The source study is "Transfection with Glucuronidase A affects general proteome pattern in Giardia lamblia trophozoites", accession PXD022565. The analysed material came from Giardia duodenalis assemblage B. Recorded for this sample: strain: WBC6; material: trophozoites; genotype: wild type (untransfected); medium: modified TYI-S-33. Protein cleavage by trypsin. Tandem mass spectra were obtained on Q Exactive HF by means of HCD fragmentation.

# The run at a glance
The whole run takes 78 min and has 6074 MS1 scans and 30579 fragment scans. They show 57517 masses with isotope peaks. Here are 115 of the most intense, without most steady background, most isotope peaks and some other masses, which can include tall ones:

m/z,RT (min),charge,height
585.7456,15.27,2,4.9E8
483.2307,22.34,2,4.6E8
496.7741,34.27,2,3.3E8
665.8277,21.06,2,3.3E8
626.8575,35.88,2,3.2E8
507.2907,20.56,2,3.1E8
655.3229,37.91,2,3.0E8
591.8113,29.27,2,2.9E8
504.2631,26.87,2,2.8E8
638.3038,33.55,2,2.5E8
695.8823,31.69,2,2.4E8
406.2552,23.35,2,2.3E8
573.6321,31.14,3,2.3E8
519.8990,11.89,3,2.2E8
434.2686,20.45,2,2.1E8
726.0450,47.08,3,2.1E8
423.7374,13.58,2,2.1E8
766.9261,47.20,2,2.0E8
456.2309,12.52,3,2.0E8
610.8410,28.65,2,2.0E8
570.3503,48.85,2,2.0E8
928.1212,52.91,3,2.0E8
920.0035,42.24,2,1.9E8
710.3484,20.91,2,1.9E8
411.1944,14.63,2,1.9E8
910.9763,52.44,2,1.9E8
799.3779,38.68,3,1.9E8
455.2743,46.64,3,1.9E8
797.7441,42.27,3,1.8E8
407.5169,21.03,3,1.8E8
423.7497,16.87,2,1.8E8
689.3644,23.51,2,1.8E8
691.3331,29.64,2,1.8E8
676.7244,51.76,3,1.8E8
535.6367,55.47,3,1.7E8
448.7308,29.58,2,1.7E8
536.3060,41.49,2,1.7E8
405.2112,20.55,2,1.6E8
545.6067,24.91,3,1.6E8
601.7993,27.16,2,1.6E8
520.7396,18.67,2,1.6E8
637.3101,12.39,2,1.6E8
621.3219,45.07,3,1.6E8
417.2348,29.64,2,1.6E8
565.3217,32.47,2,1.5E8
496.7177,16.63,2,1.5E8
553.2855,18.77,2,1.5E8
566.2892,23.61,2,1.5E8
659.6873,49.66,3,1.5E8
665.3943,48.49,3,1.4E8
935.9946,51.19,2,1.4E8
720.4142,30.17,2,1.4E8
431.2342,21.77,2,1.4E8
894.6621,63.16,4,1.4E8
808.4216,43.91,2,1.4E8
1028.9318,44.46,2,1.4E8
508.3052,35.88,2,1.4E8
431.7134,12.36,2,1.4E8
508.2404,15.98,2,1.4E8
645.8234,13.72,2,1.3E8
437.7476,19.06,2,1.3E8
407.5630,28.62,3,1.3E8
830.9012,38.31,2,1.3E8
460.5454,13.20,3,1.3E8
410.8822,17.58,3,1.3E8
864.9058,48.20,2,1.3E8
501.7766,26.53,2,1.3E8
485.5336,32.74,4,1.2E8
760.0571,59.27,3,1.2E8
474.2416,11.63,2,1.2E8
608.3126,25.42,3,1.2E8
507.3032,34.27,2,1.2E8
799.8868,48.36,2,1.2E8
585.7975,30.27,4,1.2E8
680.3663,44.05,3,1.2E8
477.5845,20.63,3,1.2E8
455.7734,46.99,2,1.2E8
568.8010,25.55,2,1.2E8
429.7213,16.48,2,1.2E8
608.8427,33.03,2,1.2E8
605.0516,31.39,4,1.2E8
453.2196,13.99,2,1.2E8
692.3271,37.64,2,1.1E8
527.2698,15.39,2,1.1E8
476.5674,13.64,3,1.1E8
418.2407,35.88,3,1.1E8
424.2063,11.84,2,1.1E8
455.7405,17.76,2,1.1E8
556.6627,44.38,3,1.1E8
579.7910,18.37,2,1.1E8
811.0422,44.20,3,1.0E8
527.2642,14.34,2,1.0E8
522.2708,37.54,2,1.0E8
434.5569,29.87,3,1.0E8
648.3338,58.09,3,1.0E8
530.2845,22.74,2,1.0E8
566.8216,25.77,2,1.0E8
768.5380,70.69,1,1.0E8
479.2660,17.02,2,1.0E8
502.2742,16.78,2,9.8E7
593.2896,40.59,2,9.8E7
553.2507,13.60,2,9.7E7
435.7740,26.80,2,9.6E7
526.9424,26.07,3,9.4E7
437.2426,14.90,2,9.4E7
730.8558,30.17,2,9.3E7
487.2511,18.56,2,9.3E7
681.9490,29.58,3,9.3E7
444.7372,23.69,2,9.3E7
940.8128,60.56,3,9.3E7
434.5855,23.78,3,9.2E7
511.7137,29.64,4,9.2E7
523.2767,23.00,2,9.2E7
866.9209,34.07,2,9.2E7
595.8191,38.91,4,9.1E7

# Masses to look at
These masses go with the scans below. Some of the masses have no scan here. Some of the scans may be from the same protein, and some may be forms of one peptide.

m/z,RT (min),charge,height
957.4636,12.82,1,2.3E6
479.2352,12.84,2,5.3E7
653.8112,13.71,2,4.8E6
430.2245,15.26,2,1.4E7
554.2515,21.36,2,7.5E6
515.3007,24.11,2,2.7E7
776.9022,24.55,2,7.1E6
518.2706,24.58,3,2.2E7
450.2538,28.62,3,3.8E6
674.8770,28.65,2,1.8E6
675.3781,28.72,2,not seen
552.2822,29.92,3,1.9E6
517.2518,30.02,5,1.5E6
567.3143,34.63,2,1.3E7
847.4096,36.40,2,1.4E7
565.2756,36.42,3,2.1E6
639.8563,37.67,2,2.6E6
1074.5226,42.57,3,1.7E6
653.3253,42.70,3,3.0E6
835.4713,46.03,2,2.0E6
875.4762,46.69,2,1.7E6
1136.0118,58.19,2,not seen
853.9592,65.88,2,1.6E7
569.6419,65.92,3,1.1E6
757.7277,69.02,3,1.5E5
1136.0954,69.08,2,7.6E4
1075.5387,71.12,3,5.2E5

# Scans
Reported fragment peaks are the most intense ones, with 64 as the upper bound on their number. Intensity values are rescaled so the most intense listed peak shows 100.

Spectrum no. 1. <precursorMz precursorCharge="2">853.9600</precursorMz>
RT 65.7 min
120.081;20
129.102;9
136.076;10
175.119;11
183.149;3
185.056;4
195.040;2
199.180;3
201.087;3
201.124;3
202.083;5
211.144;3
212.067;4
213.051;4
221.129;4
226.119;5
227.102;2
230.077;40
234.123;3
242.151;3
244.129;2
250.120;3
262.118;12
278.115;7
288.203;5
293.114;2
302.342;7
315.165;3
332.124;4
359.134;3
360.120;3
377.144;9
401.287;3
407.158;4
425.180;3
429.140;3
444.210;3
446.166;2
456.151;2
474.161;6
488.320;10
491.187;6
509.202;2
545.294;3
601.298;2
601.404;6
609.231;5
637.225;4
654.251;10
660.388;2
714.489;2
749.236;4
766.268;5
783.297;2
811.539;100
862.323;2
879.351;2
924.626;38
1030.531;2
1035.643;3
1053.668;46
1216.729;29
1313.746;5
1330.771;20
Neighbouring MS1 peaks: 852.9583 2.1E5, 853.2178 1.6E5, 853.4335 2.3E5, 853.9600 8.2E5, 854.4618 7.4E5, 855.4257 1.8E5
Annotation: y1 +R at 175.119, y2 +L at 288.203, y3 +I at 401.287, y4 +S at 488.320, y5 +L at 601.404, y6 +I at 714.489, y7 +P at 811.539, y8 +L at 924.626, y9 +E at 1053.668, y10 +Y at 1216.729, y11 +N at 1330.771, b2 +DN at 230.077, b3 +F at 377.144, b4 +N at 491.187, b5 +Y at 654.251, b6 +E at 783.297, y11-NH3 at 1313.746, b2-H2O at 212.067, b2-NH3 at 213.051, b3-H2O at 359.134, b3-NH3 at 360.120, b4-NH3 at 474.161, b5-NH3 at 637.225, b6-NH3 at 766.268, b7-NH3 at 879.351, a2 at 202.083, int. LP-CO at 183.149, int. LS at 201.124, int. LP at 211.144, int. NF-CO at 234.123, int. NY-CO at 250.120, int. NF at 262.118, int. NY at 278.115, int. YE at 293.114, int. NYE at 407.158, int. FNY at 425.180, F immonium at 120.081, Y immonium at 136.076
Top hit: DNFNYELPILSILR
Confidence: firm, 99%
From: GTP-binding nuclear protein (QR46_3128, A0A132NSD0)

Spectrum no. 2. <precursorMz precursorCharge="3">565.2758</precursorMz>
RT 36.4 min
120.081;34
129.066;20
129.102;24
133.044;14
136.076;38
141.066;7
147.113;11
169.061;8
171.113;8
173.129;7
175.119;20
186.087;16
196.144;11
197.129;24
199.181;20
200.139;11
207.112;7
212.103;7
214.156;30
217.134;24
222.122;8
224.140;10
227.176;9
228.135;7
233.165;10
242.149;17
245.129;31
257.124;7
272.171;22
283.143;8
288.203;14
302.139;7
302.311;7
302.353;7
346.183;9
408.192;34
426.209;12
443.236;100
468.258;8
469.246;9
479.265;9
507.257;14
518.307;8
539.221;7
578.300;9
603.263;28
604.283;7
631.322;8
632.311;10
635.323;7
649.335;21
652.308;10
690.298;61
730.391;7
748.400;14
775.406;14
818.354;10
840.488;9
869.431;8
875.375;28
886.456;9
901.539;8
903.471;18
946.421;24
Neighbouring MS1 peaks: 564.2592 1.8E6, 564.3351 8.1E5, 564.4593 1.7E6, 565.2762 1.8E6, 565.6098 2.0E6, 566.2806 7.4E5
Annotation: y1 +R at 175.119, y3 +NG at 346.183, y4 +P at 443.236, y4^2 at 222.122, y5 +C[Carbamidomethyl] at 603.263, y5^2 at 302.139, y6 +S at 690.298, y7 +Q at 818.354, y8 +G at 875.375, y9 +A at 946.421, b2 +QL at 242.149, b5 +PFY at 649.335, b6 +V at 748.400, y4-NH3 at 426.209, b2-H2O at 224.140, b4-H2O at 468.258, b4-NH3 at 469.246, b5-H2O at 631.322, b5-NH3 at 632.311, b6-H2O at 730.391, a2 at 214.156, int. AG at 129.066, int. VA at 171.113, int. GQ at 186.087, int. PN at 212.103, int. PF-CO at 217.134, int. VAG at 228.135, int. PF at 245.129, int. AGQ at 257.124, int. PFY at 408.192, int. PFYV at 507.257, int. PFYVA at 578.300, F immonium at 120.081, C(cam) immonium at 133.044, Y immonium at 136.076
Top hit: QLPFYVAGQSC[Carbamidomethyl]PNGR
Confidence: firm, 99%
From: GTP-binding nuclear protein (QR46_3128, A0A132NSD0)

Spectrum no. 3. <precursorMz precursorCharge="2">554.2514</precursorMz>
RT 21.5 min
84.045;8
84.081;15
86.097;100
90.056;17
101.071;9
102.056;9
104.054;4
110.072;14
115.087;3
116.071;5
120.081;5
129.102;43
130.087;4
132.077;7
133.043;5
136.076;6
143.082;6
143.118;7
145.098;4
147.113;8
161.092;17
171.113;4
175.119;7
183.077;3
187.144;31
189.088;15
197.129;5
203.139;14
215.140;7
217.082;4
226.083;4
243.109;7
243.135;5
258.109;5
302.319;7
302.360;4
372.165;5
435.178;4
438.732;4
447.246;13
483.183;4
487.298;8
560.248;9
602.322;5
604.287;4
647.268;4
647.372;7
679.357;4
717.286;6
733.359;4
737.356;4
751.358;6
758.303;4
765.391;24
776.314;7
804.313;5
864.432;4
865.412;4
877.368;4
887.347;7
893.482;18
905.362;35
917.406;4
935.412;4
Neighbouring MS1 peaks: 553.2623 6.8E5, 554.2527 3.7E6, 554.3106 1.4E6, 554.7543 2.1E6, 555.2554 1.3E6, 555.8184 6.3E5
Annotation: y1 +A at 90.056, y2 +L at 203.139, b2 +TS at 189.088, b5 +SFH at 560.248, b6 +S at 647.268, b7 +E at 776.314, b8 +E at 905.362, b3-H2O at 258.109, b7-H2O at 758.303, b8-H2O at 887.347, a2 at 161.092, a8 at 877.368, int. EL-CO at 215.140, int. SE at 217.082, int. EL at 243.135, int. SFH at 372.165, int. HSEE at 483.183, E-H2O immonium at 84.045, L/I immonium at 86.097, E immonium at 102.056, H immonium at 110.072, F immonium at 120.081
Top hit: TSSFHSEELA
Confidence: firm, 99%

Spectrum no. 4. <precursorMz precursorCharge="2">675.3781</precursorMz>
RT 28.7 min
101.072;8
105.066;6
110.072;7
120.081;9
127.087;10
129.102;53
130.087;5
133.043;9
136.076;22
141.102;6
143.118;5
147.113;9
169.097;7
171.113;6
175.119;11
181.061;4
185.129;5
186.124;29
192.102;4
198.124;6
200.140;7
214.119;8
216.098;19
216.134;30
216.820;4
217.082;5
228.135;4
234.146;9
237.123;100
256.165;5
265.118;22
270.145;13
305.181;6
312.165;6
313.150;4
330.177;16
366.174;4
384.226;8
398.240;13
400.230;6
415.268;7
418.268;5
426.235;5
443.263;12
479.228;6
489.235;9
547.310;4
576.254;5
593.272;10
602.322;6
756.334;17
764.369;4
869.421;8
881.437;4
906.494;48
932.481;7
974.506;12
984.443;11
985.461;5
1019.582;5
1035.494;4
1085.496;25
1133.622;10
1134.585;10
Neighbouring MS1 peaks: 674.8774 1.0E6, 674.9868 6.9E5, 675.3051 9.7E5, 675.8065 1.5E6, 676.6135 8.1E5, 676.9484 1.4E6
Annotation: y1 +K at 147.113, y3 +SA at 305.181, y4 +I at 418.268, y5 +E at 547.310, y8 +PYV at 906.494, y9 +I at 1019.582, y10 +N at 1133.622, b2 +SK at 216.134, b3 +N at 330.177, b4 +I at 443.263, y1-H2O at 129.102, y1-NH3 at 130.087, y2-H2O at 200.140, b2-H2O at 198.124, b3-H2O at 312.165, b3-NH3 at 313.150, b4-NH3 at 426.235, a4 at 415.268, int. PYVE at 489.235, int. PYVEI at 602.322, Y immonium at 136.076
Top hit: SKNIPYVEISAK picked at isotope +1
Confidence: firm, 99%
From: GTP-binding nuclear protein (QR46_3128, A0A132NSD0)

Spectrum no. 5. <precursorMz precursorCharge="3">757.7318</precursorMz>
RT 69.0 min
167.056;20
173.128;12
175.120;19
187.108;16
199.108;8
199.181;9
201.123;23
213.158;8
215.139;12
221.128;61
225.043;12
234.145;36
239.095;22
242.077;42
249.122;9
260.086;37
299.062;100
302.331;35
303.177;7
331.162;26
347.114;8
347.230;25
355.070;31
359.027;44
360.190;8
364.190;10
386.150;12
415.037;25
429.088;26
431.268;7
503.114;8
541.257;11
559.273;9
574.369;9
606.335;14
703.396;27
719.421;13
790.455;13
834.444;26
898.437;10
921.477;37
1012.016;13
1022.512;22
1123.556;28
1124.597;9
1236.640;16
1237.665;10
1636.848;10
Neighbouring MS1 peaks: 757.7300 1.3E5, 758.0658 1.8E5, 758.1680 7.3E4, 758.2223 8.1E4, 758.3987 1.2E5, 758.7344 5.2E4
Annotation: y2 +SK at 234.145, y3 +I at 347.230, y6 +EQV at 703.396, y7 +M at 834.444, y8 +S at 921.477, y9 +T at 1022.512, y10 +T at 1123.556, y11 +L at 1236.640, b3 +GSD at 260.086, b6 +VSL at 559.273, y4-NH3^2 at 215.139, b3-H2O at 242.077, b6-H2O at 541.257
Top hit: GSDVSLYLTVLTTSMEQVISK
Confidence: firm, 99%

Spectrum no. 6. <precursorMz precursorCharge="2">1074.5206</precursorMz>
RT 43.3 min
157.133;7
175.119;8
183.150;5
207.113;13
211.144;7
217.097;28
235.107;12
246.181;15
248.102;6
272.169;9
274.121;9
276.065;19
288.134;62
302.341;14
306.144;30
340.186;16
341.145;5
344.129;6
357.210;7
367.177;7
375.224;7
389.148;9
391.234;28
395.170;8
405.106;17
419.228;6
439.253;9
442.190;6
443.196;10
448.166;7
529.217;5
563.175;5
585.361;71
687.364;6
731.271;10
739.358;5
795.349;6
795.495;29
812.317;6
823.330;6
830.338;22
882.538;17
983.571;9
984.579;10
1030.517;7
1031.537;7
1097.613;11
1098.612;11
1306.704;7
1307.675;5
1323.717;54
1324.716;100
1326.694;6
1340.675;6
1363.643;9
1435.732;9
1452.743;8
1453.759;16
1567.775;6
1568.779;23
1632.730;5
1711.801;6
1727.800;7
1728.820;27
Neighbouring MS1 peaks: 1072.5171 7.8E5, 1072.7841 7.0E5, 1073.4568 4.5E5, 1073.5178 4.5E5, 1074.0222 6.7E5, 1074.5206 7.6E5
Annotation: y2 +VK at 246.181, y3 +E at 375.224, y5 +PL at 585.361, y7 +PL at 795.495, y8 +S at 882.538, y9 +T at 983.571, y10 +N at 1097.613, y12 +PE at 1323.717, y13 +E at 1452.743, y14 +D at 1567.775, y15 +C[Carbamidomethyl] at 1727.800, b2 +FS at 235.107, b3 +A at 306.144, b4 +I at 419.228, b7 +C[Carbamidomethyl]DE at 823.330, y3-H2O at 357.210, y12-NH3 at 1306.704, y13-NH3 at 1435.732, b2-H2O at 217.097, b3-H2O at 288.134, a2 at 207.113, a4 at 391.234, int. PL-CO at 183.150, int. PL at 211.144, int. IC[Carbamidomethyl] at 274.121, int. C[Carbamidomethyl]D at 276.065, int. PLE at 340.186, int. PEN at 341.145, int. IC[Carbamidomethyl]D at 389.148, int. C[Carbamidomethyl]DE at 405.106, int. PLEV at 439.253, int. PENT at 442.190, y9 M+1 at 984.579, y10 M+1 at 1098.612, y12 M+1 at 1324.716, y14 M+1 at 1568.779
Top hit: FSAIC[Carbamidomethyl]DEPENTSPLPLEVK picked at isotope +2
Confidence: tentative, 50%
Also possible: FSAIC[Carbamidomethyl]DEPEN[Deamidated]TSPLPLEVK picked at isotope +1 (tentative, 50%)
A deamidated peptide is hard to tell from a heavier isotope of the unmodified one.

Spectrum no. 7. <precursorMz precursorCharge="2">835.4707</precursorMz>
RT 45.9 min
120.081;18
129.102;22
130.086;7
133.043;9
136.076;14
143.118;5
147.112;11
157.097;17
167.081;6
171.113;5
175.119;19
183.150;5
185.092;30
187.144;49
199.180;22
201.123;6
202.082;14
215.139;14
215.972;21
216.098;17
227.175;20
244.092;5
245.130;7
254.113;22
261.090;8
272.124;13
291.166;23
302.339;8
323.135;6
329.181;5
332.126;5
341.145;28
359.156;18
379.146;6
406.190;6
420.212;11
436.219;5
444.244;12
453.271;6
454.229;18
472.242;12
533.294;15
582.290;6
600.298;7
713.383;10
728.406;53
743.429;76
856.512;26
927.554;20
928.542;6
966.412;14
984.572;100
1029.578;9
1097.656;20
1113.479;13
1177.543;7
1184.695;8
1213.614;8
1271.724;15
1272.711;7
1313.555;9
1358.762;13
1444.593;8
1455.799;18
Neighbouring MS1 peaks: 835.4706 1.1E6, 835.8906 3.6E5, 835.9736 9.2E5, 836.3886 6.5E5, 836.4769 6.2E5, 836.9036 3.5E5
Annotation: y1 +K at 147.112, y3 +SG at 291.166, y4 +E at 420.212, y5 +L at 533.294, y7 +PI at 743.429, y8 +L at 856.512, y9 +A at 927.554, y10 +G at 984.572, y11 +I at 1097.656, y12 +S at 1184.695, y13 +S at 1271.724, y14 +S at 1358.762, y15 +P at 1455.799, y15^2 at 728.406, b2 +TI at 215.139, y1-H2O at 129.102, y1-NH3 at 130.086, a2 at 187.144, int. IG-CO at 143.118, int. PS-CO at 157.097, int. PS-H2O at 167.081, int. IG at 171.113, int. PS at 185.092, int. IL-CO at 199.180, int. SI at 201.123, int. IL at 227.175, int. PSS-H2O at 254.113, int. PSS at 272.124, int. SIGA at 329.181, int. PSSS at 359.156, int. PILE at 453.271, int. PSSSI at 472.242
Top hit: TIPSSSIGALPILESGK
Confidence: firm, 99%

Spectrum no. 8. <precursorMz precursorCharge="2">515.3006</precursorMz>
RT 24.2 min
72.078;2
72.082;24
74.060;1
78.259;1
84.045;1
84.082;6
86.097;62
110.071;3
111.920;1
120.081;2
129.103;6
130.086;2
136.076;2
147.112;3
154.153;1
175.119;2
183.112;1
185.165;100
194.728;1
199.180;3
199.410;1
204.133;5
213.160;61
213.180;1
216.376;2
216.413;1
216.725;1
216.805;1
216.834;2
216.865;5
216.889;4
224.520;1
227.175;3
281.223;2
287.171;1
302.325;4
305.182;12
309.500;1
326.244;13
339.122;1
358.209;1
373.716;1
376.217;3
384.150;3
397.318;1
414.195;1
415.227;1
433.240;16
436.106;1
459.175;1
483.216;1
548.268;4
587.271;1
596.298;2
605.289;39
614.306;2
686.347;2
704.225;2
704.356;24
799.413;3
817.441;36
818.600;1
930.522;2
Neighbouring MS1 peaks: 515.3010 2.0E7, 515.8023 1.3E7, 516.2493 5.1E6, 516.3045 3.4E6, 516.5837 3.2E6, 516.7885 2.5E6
Annotation: y1 +K at 147.112, y2 +G at 204.133, y3 +T at 305.182, y4 +A at 376.217, y5 +G at 433.240, y6 +D at 548.268, y7 +G at 605.289, y8 +V at 704.356, y9 +L at 817.441, y10 +I at 930.522, b2 +VI at 213.160, b3 +L at 326.244, y1-H2O at 129.103, y1-NH3 at 130.086, y3-H2O at 287.171, y4-H2O at 358.209, y5-H2O at 415.227, y8-H2O at 686.347, a2 at 185.165, int. IL-CO at 199.180, int. IL at 227.175, V immonium at 72.082, T immonium at 74.060, K-NH3 immonium at 84.082, L/I immonium at 86.097
Top hit: VILVGDGATGK
Confidence: firm, 99%
From: GTP-binding nuclear protein (QR46_3128, A0A132NSD0)

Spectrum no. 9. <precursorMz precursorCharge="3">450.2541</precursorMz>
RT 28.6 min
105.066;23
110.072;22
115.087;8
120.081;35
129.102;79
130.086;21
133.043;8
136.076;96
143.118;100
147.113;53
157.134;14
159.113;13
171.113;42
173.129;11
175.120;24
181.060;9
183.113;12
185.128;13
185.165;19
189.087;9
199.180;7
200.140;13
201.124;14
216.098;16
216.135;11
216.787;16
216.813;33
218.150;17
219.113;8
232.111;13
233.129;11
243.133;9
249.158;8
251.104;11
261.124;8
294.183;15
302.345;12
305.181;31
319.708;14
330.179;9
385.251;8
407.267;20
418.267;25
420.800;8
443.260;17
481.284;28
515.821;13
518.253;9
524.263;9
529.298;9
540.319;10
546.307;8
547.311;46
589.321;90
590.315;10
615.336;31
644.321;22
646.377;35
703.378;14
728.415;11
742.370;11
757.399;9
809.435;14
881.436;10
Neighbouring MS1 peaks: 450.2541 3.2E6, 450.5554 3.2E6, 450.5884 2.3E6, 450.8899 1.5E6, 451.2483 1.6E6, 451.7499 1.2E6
Annotation: y1 +K at 147.113, y2 +A at 218.150, y3 +S at 305.181, y4 +I at 418.267, y5 +E at 547.311, y6 +V at 646.377, y7 +Y at 809.435, b2 +SK at 216.135, b3 +N at 330.179, b4 +I at 443.260, b5 +P at 540.319, b6 +Y at 703.378, y1-H2O at 129.102, y1-NH3 at 130.086, y2-H2O at 200.140, y2-NH3 at 201.124, y5-H2O at 529.298, Y immonium at 136.076
Top hit: SKNIPYVEISAK
Confidence: firm, 99%
From: GTP-binding nuclear protein (QR46_3128, A0A132NSD0)

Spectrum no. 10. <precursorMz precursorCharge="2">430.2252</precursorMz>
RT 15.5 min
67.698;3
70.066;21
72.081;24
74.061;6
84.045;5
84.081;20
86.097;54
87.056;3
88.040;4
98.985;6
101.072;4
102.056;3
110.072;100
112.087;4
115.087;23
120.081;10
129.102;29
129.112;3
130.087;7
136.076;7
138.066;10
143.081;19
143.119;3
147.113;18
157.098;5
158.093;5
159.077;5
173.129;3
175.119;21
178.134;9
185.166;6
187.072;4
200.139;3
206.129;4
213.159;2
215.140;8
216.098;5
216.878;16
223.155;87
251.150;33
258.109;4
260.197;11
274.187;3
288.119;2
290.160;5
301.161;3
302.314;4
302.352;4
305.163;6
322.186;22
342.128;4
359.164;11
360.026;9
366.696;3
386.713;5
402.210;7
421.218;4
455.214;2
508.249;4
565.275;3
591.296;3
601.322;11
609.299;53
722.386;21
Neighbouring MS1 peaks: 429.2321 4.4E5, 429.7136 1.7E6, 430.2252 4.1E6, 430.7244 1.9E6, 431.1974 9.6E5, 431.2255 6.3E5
Annotation: y1 +R at 175.119, y2 +F at 322.186, y4 +GE at 508.249, y5 +T at 609.299, y6 +I at 722.386, b2 +HI at 251.150, y1-NH3 at 158.093, y2-NH3 at 305.163, a2 at 223.155, parent-H2O^2 at 421.218, int. TG at 159.077, int. GE at 187.072, int. IT at 215.140, int. TGE at 288.119, T immonium at 74.061, E-H2O immonium at 84.045, L/I immonium at 86.097, E immonium at 102.056, H immonium at 110.072, R-NH3 immonium at 112.087, F immonium at 120.081, R immonium at 129.112
Top hit: HITGEFR
Confidence: firm, 99%
From: GTP-binding nuclear protein (QR46_3128, A0A132NSD0)

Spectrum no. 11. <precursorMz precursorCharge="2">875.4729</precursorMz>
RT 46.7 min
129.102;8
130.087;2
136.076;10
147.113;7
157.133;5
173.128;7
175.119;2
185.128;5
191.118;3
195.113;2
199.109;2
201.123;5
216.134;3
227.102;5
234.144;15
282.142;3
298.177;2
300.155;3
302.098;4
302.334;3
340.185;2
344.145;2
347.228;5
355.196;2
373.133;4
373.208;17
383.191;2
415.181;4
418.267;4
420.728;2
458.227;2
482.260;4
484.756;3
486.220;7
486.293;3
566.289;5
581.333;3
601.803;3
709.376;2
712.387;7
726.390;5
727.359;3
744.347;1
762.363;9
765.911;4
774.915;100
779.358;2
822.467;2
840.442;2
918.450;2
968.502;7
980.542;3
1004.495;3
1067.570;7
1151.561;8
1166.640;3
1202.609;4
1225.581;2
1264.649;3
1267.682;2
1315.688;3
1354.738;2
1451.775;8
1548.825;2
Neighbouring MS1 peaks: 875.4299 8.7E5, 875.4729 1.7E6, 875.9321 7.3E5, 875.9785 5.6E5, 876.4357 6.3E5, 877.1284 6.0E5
Annotation: y1 +K at 147.113, y2 +S at 234.144, y3 +I at 347.228, y4 +A at 418.267, y5 +Y at 581.333, y7 +LQ at 822.467, y9 +SA at 980.542, y10 +S at 1067.570, y11 +V at 1166.640, y12 +T at 1267.682, y14 +PS at 1451.775, y14^2 at 726.390, y15 +P at 1548.825, y15^2 at 774.915, b2 +SL at 201.123, b3 +P at 298.177, b5 +PS at 482.260, y1-H2O at 129.102, y1-NH3 at 130.087, y2-H2O at 216.134, y15-H2O^2 at 765.911, a2 at 173.128, int. AL-CO at 157.133, int. AL at 185.128, int. PP at 195.113, int. PPS at 282.142, int. PPST at 383.191, Y immonium at 136.076
Top hit: SLPPSTVSSALQYAISK picked at isotope +1
Confidence: firm, 99%
From: Protein 21.1 (QR46_1710, A0A132NW15)

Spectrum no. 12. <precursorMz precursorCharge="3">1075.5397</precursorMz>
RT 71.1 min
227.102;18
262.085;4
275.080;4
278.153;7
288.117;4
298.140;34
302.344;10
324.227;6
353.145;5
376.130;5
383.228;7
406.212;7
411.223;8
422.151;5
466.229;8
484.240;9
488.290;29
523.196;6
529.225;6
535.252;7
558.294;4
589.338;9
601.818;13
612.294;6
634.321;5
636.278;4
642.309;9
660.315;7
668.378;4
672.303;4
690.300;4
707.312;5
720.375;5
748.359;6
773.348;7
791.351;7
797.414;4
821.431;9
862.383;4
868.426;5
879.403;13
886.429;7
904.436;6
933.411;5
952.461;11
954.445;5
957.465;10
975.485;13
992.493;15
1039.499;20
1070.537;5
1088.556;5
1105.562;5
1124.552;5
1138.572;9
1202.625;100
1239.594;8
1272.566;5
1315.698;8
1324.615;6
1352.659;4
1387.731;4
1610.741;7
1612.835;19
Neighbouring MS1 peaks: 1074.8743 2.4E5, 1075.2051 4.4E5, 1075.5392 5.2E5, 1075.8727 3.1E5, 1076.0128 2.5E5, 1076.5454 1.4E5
Annotation: y2 +MK at 278.153, y4 +AG at 406.212, y5 +E at 535.252, y6 +V at 634.321, y7 +N at 748.359, y8 +M at 879.403, y9 +L at 992.493, y10 +L at 1105.562, y11 +P at 1202.625, y11^2 at 601.818, y12 +I at 1315.698, y15 +PEA at 1612.835, y20^2 at 1124.552, b7 at 660.315, b8 +M at 791.351, b9 +L at 904.436, b10 +A at 975.485, b11 +I at 1088.556, b15 at 1610.741, y8-NH3 at 862.383, b6-H2O at 529.225, b7-H2O at 642.309, b8-H2O at 773.348, b9-H2O at 886.429, b10-H2O at 957.465, b11-H2O at 1070.537, int. PE at 227.102, int. TC[Carbamidomethyl] at 262.085, int. C[Carbamidomethyl]N at 275.080, int. PEA at 298.140, int. IPL at 324.227, int. PEAI at 411.223, int. TC[Carbamidomethyl]NF at 523.196, int. PLLMNV at 668.378
Top hit: TDGTTALMLAITC[Carbamidomethyl]NFPEAIPLLMNVEAGMK picked at isotope +2
Confidence: firm, 99%
From: Protein 21.1 (QR46_1710, A0A132NW15)

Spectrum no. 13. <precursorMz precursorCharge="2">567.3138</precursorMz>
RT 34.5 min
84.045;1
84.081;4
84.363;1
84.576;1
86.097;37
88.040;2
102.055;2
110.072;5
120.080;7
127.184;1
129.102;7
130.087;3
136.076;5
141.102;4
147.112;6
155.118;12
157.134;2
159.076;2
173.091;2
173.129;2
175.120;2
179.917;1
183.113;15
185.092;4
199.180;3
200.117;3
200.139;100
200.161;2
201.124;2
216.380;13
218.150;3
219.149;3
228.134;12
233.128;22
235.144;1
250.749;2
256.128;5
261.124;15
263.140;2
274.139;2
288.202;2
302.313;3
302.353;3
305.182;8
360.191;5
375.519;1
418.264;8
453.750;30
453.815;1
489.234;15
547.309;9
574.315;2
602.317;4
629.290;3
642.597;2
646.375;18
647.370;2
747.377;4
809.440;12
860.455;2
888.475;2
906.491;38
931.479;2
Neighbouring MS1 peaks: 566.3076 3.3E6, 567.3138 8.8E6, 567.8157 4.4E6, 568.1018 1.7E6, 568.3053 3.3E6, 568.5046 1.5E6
Against scan 9, the neutral mass is about 215.13 Da lighter. The peaks in common include that scan's y1, y2, y3, y4, y5, y6 and y7. Shifted by that mass: that scan's b4 to 228.134 (b2 here).
Annotation: y1 +K at 147.112, y2 +A at 218.150, y3 +S at 305.182, y4 +I at 418.264, y5 +E at 547.309, y6 +V at 646.375, y7 +Y at 809.440, y8 +P at 906.491, y8^2 at 453.750, b2 +NI at 228.134, y1-H2O at 129.102, y1-NH3 at 130.087, y2-NH3 at 201.124, y8-H2O at 888.475, a2 at 200.139, int. SA at 159.076, int. PY-CO at 233.128, int. YV-CO at 235.144, int. PY at 261.124, int. YV at 263.140, int. PYV at 360.191, int. PYVE at 489.234, int. PYVEI at 602.317, E-H2O immonium at 84.045, K-NH3 immonium at 84.081, L/I immonium at 86.097, E immonium at 102.055, Y immonium at 136.076
Top hit: NIPYVEISAK
Confidence: firm, 99%
From: GTP-binding nuclear protein (QR46_3128, A0A132NSD0)

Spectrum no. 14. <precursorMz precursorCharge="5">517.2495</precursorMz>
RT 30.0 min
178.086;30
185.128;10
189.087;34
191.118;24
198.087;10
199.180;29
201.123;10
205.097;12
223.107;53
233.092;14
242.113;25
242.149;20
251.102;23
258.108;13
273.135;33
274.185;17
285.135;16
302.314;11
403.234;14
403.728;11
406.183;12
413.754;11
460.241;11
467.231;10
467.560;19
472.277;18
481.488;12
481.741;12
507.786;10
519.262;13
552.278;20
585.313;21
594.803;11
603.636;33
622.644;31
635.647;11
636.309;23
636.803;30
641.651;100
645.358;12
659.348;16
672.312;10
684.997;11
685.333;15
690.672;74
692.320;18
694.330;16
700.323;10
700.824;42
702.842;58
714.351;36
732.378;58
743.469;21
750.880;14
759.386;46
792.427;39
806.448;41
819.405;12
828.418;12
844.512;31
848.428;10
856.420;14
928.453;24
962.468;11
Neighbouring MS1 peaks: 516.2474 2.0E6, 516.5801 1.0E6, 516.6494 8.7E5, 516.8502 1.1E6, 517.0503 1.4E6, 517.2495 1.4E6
Annotation: y9^2 at 594.803, y11^2 +SE at 702.842, y12^2 +I at 759.386, y13^3 +H at 552.278, y14^2 +G at 856.420, y15^3 +P at 603.636, y16^3 +G at 622.644, y17^3 +G at 641.651, y18^3 +F at 690.672, y19^3 +A at 714.351, b2 +YS at 251.102, y11-NH3^2 at 694.330, y13-NH3^2 at 819.405, b2-H2O at 233.092, a2 at 223.107
Top hit: YSSTAFGGPGHISEFC[Carbamidomethyl]ARPERPR picked at isotope +3
Confidence: firm, 99%
From: Protein 21.1 (QR46_1710, A0A132NW15)

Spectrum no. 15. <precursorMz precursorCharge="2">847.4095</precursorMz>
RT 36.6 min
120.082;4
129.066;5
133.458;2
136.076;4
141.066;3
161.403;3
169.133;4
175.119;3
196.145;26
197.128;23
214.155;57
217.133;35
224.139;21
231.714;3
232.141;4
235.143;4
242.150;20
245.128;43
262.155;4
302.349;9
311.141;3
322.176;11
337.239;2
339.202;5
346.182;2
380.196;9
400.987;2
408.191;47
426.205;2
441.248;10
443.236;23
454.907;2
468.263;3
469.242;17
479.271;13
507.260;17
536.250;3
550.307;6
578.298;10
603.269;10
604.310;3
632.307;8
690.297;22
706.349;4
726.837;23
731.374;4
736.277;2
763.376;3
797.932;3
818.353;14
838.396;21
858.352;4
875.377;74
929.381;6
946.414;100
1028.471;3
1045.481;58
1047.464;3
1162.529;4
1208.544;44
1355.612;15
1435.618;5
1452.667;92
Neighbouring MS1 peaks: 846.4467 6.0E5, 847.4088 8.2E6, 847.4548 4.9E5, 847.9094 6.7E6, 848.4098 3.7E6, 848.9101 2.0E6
Same neutral mass as scan 2, at another charge and at about the same time. Shared peaks include scan 2's y1, y3, y4, y5, y6, y7, y8 and y9.
Annotation: y1 +R at 175.119, y2 +G at 232.141, y3 +N at 346.182, y4 +P at 443.236, y5 +C[Carbamidomethyl] at 603.269, y6 +S at 690.297, y7 +Q at 818.353, y8 +G at 875.377, y9 +A at 946.414, y10 +V at 1045.481, y11 +Y at 1208.544, y12 +F at 1355.612, y13 +P at 1452.667, y13^2 at 726.837, b2 +QL at 242.150, b3 +P at 339.202, y4-NH3 at 426.205, y8-NH3 at 858.352, y9-NH3 at 929.381, b2-H2O at 224.139, b3-NH3 at 322.176, b4-H2O at 468.263, b4-NH3 at 469.242, b5-NH3 at 632.307, b6-NH3 at 731.374, a2 at 214.155, parent-H2O^2 at 838.396, int. AG at 129.066, int. PF-CO at 217.133, int. PF at 245.128, int. FY at 311.141, int. PFY at 408.191, int. PFYV at 507.260, int. PFYVA at 578.298, F immonium at 120.082, Y immonium at 136.076
Top hit: QLPFYVAGQSC[Carbamidomethyl]PNGR
Confidence: firm, 99%
From: GTP-binding nuclear protein (QR46_3128, A0A132NSD0)

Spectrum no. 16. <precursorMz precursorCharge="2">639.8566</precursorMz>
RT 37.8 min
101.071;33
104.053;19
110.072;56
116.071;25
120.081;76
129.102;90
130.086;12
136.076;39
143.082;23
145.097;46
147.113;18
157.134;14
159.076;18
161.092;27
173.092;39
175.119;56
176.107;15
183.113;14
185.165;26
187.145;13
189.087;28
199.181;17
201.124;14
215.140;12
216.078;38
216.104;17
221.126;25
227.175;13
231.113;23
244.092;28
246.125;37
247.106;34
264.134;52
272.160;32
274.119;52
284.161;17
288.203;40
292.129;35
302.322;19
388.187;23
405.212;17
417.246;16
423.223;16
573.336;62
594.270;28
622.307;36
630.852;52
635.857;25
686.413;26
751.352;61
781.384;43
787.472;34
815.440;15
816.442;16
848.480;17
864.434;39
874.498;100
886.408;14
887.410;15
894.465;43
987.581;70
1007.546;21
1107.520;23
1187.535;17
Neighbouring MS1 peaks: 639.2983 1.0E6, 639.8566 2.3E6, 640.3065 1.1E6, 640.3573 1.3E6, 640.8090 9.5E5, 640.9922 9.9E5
Annotation: y1 +R at 175.119, y2 +I at 288.203, y3 +E at 417.246, y5 +GV at 573.336, y6 +I at 686.413, y7 +T at 787.472, y8 +S at 874.498, y9 +I at 987.581, b2 +QY at 292.129, b3 +I at 405.212, b2-H2O at 274.119, b3-NH3 at 388.187, a1 at 101.071, a2 at 264.134, parent-H2O^2 at 630.852, int. TIG at 272.160, Y immonium at 136.076
Top hit: QYISTIGVEIR
Confidence: firm, 99%
From: GTP-binding nuclear protein (QR46_3128, A0A132NSD0)
Likely co-fragmented peptide: TADQIEWNFR [z=2] - b2 at 173.092, y4 at 622.307, y5 at 751.352, y6 at 864.434, y8 at 1107.520

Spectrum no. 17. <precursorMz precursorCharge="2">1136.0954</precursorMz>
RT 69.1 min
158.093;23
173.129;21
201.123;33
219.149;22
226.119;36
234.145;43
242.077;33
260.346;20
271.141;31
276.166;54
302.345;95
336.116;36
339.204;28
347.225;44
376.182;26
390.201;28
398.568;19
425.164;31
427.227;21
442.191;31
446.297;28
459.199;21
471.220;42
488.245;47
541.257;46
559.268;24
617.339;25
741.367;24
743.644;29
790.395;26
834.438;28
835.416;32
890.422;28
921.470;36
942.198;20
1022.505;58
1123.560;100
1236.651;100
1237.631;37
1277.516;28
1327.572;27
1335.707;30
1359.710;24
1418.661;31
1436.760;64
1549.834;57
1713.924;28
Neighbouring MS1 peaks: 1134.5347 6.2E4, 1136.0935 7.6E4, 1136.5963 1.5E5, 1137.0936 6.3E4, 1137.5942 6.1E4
Same neutral mass as scan 5, in a different charge state and at about the same time. Recurring here: scan 5's b6, y2, y3, y7, y8, y9, y10 and y11.
Annotation: y2 +SK at 234.145, y3 +I at 347.225, y4 +V at 446.297, y7 +MEQ at 834.438, y8 +S at 921.470, y9 +T at 1022.505, y10 +T at 1123.560, y11 +L at 1236.651, y12 +V at 1335.707, y13 +T at 1436.760, y14 +L at 1549.834, b6 at 559.268, b8 +YL at 835.416, b3-H2O at 242.077, b6-H2O at 541.257, int. SL-CO at 173.129, int. SL at 201.123
Top hit: GSDVSLYLTVLTTSMEQVISK
Confidence: firm, 99%

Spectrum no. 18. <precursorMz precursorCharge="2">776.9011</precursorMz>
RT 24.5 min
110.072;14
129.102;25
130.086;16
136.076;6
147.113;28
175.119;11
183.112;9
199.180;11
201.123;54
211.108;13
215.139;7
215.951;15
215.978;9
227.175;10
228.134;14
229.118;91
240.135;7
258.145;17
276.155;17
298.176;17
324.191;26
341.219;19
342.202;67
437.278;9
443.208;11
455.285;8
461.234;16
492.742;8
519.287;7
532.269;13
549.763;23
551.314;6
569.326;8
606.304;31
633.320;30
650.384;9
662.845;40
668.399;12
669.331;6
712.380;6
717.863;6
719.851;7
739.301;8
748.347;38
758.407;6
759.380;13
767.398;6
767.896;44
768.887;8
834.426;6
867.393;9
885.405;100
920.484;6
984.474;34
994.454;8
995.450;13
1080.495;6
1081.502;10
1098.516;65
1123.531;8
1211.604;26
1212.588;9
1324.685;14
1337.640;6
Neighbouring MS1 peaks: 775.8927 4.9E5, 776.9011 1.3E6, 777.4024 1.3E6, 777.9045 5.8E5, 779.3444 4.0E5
Annotation: y1 +K at 147.113, y2 +E at 276.155, y4 +GQ at 461.234, y5 +A at 532.269, y6 +T at 633.320, y7 +D at 748.347, y8 +H at 885.405, y8^2 at 443.208, y9 +V at 984.474, y9^2 at 492.742, y10 +N at 1098.516, y10^2 at 549.763, y11 +L at 1211.604, y11^2 at 606.304, y12 +L at 1324.685, y12^2 at 662.845, y13^2 +V at 712.380, b2 +EV at 229.118, b3 +L at 342.202, b4 +L at 455.285, b5 +N at 569.326, b6 +V at 668.399, b8 +HD at 920.484, y1-H2O at 129.102, y1-NH3 at 130.086, y2-H2O at 258.145, y8-H2O at 867.393, b2-H2O at 211.108, b3-H2O at 324.191, b4-H2O at 437.278, b5-H2O at 551.314, b6-H2O at 650.384, a2 at 201.123, parent-H2O^2 at 767.896, int. LL-CO at 199.180, int. LL at 227.175, int. LN at 228.134, int. LLN at 341.219, H immonium at 110.072
Top hit: EVLLNVHDTAGQEK
Confidence: firm, 99%
From: GTP-binding nuclear protein (QR46_3128, A0A132NSD0)

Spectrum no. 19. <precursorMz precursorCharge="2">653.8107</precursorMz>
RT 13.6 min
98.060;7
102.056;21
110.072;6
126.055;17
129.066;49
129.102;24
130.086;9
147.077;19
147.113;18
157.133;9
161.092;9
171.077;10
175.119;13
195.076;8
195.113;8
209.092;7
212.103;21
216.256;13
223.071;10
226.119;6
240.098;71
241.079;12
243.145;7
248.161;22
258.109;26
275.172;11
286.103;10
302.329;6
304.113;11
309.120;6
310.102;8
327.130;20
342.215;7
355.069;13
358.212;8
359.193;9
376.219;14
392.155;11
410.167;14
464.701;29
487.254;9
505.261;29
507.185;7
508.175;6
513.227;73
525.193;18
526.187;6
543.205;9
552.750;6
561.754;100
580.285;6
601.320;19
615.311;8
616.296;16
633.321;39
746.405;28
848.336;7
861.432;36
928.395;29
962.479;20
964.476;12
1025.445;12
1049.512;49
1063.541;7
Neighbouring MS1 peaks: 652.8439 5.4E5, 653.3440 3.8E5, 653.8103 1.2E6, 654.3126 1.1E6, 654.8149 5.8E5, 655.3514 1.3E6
Annotation: y1 +K at 147.113, y2 +T at 248.161, y3 +Q at 376.219, y4 +E at 505.261, y5 +Q at 633.321, y6 +I at 746.405, y7 +D at 861.432, y8 +T at 962.479, y9 +S at 1049.512, b2 +EQ at 258.109, y1-H2O at 129.102, y1-NH3 at 130.086, y3-H2O at 358.212, y3-NH3 at 359.193, y4-H2O at 487.254, y5-H2O at 615.311, y5-NH3 at 616.296, y10-H2O^2 at 580.285, b2-H2O at 240.098, b2-NH3 at 241.079, b3-H2O at 327.130, b5-H2O at 543.205, a1 at 102.056, int. STD-H2O at 286.103, int. STD at 304.113
Top hit: EQSTDIQEQTK
Confidence: firm, 99%

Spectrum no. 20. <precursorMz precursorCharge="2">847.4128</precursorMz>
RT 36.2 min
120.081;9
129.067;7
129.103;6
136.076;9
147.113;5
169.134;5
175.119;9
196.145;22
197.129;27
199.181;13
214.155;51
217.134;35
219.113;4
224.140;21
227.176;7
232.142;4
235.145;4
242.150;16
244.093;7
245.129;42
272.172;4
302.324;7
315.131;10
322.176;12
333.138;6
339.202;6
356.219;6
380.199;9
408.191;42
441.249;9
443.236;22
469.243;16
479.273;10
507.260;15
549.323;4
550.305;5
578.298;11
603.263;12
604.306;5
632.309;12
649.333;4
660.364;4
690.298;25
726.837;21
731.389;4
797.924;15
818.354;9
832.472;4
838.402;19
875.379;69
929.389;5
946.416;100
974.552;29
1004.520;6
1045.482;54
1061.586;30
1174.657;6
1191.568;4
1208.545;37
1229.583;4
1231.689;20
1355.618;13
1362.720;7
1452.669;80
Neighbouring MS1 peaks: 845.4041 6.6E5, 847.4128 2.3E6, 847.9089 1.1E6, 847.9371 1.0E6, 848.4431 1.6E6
The same neutral mass as scan 2, in a different charge state and at about the same time. The peaks in common include that scan's b5, y1, y4, y5, y6, y7, y8 and y9.
Annotation: y1 +R at 175.119, y2 +G at 232.142, y4 +PN at 443.236, y5 +C[Carbamidomethyl] at 603.263, y6 +S at 690.298, y7 +Q at 818.354, y8 +G at 875.379, y9 +A at 946.416, y10 +V at 1045.482, y11 +Y at 1208.545, y12 +F at 1355.618, y13 +P at 1452.669, y13^2 at 726.837, b2 +QL at 242.150, b3 +P at 339.202, b5 +FY at 649.333, b9 at 1004.520, y9-NH3 at 929.389, b2-H2O at 224.140, b3-NH3 at 322.176, b4-NH3 at 469.243, b5-NH3 at 632.309, a2 at 214.155, parent-H2O^2 at 838.402, int. AG at 129.067, int. PF-CO at 217.134, int. PF at 245.129, int. PFY at 408.191, int. PFYV at 507.260, int. PFYVA at 578.298, F immonium at 120.081, Y immonium at 136.076
Top hit: QLPFYVAGQSC[Carbamidomethyl]PNGR
Confidence: firm, 99%
From: GTP-binding nuclear protein (QR46_3128, A0A132NSD0)

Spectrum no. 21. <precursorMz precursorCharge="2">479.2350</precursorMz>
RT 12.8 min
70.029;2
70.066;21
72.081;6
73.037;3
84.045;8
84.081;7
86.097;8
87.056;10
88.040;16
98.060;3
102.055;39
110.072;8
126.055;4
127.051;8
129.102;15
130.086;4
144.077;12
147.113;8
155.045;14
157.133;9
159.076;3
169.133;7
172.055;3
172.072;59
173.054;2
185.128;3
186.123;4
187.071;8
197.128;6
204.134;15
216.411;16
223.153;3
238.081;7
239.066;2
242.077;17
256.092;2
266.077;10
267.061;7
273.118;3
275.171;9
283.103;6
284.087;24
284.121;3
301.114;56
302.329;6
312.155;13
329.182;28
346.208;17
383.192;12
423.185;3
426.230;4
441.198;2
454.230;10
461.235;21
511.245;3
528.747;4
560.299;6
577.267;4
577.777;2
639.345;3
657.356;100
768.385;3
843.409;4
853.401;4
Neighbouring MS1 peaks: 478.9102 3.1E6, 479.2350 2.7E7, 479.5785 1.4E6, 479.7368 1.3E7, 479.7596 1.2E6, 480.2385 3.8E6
Annotation: y1 +K at 147.113, y2 +G at 204.134, y3 +A at 275.171, y4 +A at 346.208, y5 +D at 461.235, y6 +V at 560.299, y7 +P at 657.356, y7^2 at 329.182, b2 +NG at 172.072, b3 +E at 301.114, y1-H2O at 129.102, y1-NH3 at 130.086, y2-H2O at 186.123, y7-H2O at 639.345, y8-H2O at 768.385, b2-NH3 at 155.045, b3-H2O at 283.103, b3-NH3 at 284.087, a1 at 87.056, a2 at 144.077, a3 at 273.118, int. GE-CO at 159.076, int. PV-CO at 169.133, int. GE at 187.071, int. PV at 197.128, int. PVD at 312.155, int. GEPV at 383.192, int. EPVD at 441.198, int. PVDAA at 454.230, P immonium at 70.066, V immonium at 72.081, E-H2O immonium at 84.045, K-NH3 immonium at 84.081, D immonium at 88.040, E immonium at 102.055
Top hit: NGEPVDAAGK
Confidence: firm, 99%

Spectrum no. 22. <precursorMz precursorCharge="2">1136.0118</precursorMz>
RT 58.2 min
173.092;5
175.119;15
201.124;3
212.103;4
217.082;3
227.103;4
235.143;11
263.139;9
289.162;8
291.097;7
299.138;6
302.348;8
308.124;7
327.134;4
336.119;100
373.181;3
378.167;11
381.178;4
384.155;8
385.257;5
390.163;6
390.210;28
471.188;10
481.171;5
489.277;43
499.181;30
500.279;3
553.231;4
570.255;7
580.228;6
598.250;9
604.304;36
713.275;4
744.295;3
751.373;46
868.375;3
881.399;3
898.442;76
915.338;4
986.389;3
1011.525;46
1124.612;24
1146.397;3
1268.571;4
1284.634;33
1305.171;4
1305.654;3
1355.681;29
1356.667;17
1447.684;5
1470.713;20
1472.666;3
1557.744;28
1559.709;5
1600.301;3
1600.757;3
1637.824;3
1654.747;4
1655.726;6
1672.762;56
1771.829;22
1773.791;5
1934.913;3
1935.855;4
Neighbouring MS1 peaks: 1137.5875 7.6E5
Annotation: y1 +R at 175.119, y2 +N at 289.162, y3 +T at 390.210, y4 +V at 489.277, y5 +D at 604.304, y6 +F at 751.373, y7 +F at 898.442, y8 +L at 1011.525, y9 +L at 1124.612, y10 +C[Carbamidomethyl] at 1284.634, y11 +A at 1355.681, y12 +D at 1470.713, y13 +S at 1557.744, y14 +D at 1672.762, y15 +V at 1771.829, y16 +Y at 1934.913, b3 +DGY at 336.119, b4 +Y at 499.181, b5 +V at 598.250, b6 +D at 713.275, b8 +SD at 915.338, b10 +AC[Carbamidomethyl] at 1146.397, y3-NH3 at 373.181, y14-H2O at 1654.747, y14-NH3 at 1655.726, b4-H2O at 481.171, a3 at 308.124, a4 at 471.188, a5 at 570.255, int. VT at 201.124, int. YV-CO at 235.143, int. YV at 263.139, int. YY-CO at 299.138, int. YY at 327.134, int. YVD at 378.167, int. GYY at 384.155
Top hit: DGYYVDSDAC[Carbamidomethyl]LLFFDVTNR picked at isotope +1
Confidence: firm, 99%
From: GTP-binding nuclear protein (QR46_3128, A0A132NSD0)

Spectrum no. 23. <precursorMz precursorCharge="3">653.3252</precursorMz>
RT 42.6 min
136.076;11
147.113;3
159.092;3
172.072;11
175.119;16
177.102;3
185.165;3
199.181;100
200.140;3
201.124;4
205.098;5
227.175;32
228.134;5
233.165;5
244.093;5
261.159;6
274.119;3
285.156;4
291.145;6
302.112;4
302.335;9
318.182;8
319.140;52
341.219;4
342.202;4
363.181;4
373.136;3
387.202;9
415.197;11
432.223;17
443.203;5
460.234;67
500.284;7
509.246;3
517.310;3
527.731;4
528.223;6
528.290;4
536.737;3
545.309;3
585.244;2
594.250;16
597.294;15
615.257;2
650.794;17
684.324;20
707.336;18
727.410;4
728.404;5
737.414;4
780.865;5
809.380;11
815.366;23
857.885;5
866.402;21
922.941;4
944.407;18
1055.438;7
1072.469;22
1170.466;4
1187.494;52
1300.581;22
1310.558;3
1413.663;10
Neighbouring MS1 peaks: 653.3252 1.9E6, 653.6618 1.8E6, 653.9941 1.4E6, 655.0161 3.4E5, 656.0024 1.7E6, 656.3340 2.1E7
Annotation: y1 +R at 175.119, y3 +GM at 363.181, y4 +P at 460.234, y5 +H at 597.294, y6 +S at 684.324, y7 +M at 815.366, y8 +E at 944.407, y9 +Q at 1072.469, y9^2 at 536.737, y10 +D at 1187.494, y10^2 at 594.250, y11 +I at 1300.581, y11^2 at 650.794, y12 +L at 1413.663, y12^2 at 707.336, y13^2 +F at 780.865, y14^2 +G at 809.380, y15^2 +N at 866.402, y16^2 +I at 922.941, b2 +II at 227.175, b3 +N at 341.219, b5 +GF at 545.309, y4-NH3 at 443.203, y9-NH3 at 1055.438, y9-H2O^2 at 527.731, y9-NH3^2 at 528.223, y10-NH3 at 1170.466, y10-H2O^2 at 585.244, y15-NH3^2 at 857.885, a2 at 199.181, a5 at 517.310, int. NG at 172.072, int. GF-CO at 177.102, int. IN-CO at 200.140, int. GF at 205.098, int. IN at 228.134, int. FL-CO at 233.165, int. DQ at 244.093, int. FL at 261.159, int. ING at 285.156, int. GFL at 318.182, int. NGF at 319.140, int. LID at 342.202, int. DQE at 373.136, int. INGF at 432.223
Top hit: IINGFLIDQEMSHPGMR
Confidence: firm, 99%

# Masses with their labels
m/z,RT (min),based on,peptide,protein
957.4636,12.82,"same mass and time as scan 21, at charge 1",NGEPVDAAGK,-
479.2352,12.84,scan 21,NGEPVDAAGK,-
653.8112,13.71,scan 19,EQSTDIQEQTK,-
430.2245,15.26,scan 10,HITGEFR,GTP-binding nuclear protein (A0A132NSD0)
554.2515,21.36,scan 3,TSSFHSEELA,-
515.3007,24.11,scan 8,VILVGDGATGK,GTP-binding nuclear protein (A0A132NSD0)
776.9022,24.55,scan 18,EVLLNVHDTAGQEK,GTP-binding nuclear protein (A0A132NSD0)
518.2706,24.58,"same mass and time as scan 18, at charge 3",EVLLNVHDTAGQEK,GTP-binding nuclear protein (A0A132NSD0)
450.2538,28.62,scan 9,SKNIPYVEISAK,GTP-binding nuclear protein (A0A132NSD0)
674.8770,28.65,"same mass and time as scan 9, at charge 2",SKNIPYVEISAK,GTP-binding nuclear protein (A0A132NSD0)
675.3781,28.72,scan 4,SKNIPYVEISAK picked at isotope +1,GTP-binding nuclear protein (A0A132NSD0)
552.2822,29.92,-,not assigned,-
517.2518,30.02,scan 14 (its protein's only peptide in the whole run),YSSTAFGGPGHISEFC[Carbamidomethyl]ARPERPR picked at isotope +3,Protein 21.1 (A0A132NW15) (rests on one peptide)
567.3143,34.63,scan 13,NIPYVEISAK,GTP-binding nuclear protein (A0A132NSD0)
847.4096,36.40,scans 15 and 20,QLPFYVAGQSC[Carbamidomethyl]PNGR,GTP-binding nuclear protein (A0A132NSD0)
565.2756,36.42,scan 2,QLPFYVAGQSC[Carbamidomethyl]PNGR,GTP-binding nuclear protein (A0A132NSD0)
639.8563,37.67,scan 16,QYISTIGVEIR,GTP-binding nuclear protein (A0A132NSD0)
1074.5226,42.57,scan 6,FSAIC[Carbamidomethyl]DEPENTSPLPLEVK picked at isotope +2 (uncertain),-
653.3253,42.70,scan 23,IINGFLIDQEMSHPGMR,-
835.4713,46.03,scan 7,TIPSSSIGALPILESGK,-
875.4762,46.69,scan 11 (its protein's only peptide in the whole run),SLPPSTVSSALQYAISK picked at isotope +1,Protein 21.1 (A0A132NW15) (rests on one peptide)
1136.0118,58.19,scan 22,DGYYVDSDAC[Carbamidomethyl]LLFFDVTNR picked at isotope +1,GTP-binding nuclear protein (A0A132NSD0)
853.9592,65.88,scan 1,DNFNYELPILSILR,GTP-binding nuclear protein (A0A132NSD0)
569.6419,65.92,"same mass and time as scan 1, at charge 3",DNFNYELPILSILR,GTP-binding nuclear protein (A0A132NSD0)
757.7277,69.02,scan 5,GSDVSLYLTVLTTSMEQVISK,-
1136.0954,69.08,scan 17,GSDVSLYLTVLTTSMEQVISK,-
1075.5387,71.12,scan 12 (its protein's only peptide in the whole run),TDGTTALMLAITC[Carbamidomethyl]NFPEAIPLLMNVEAGMK picked at isotope +2,Protein 21.1 (A0A132NW15) (rests on one peptide)

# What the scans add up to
- Scans 1, 2, 4, 8, 9, 10, 13, 15, 16, 18, 20 and 22: 9 peptides of GTP-binding nuclear protein (QR46_3128, A0A132NSD0). These scans cover residues 9-19, 26-32, 34-73, 79-97 and 154-179 of its 226 residues.
- Scans 11, 12 and 14: 3 peptides of Protein 21.1 (QR46_1710, A0A132NW15). These scans cover residues 150-166, 1199-1221 and 1276-1305 of its 1504 residues.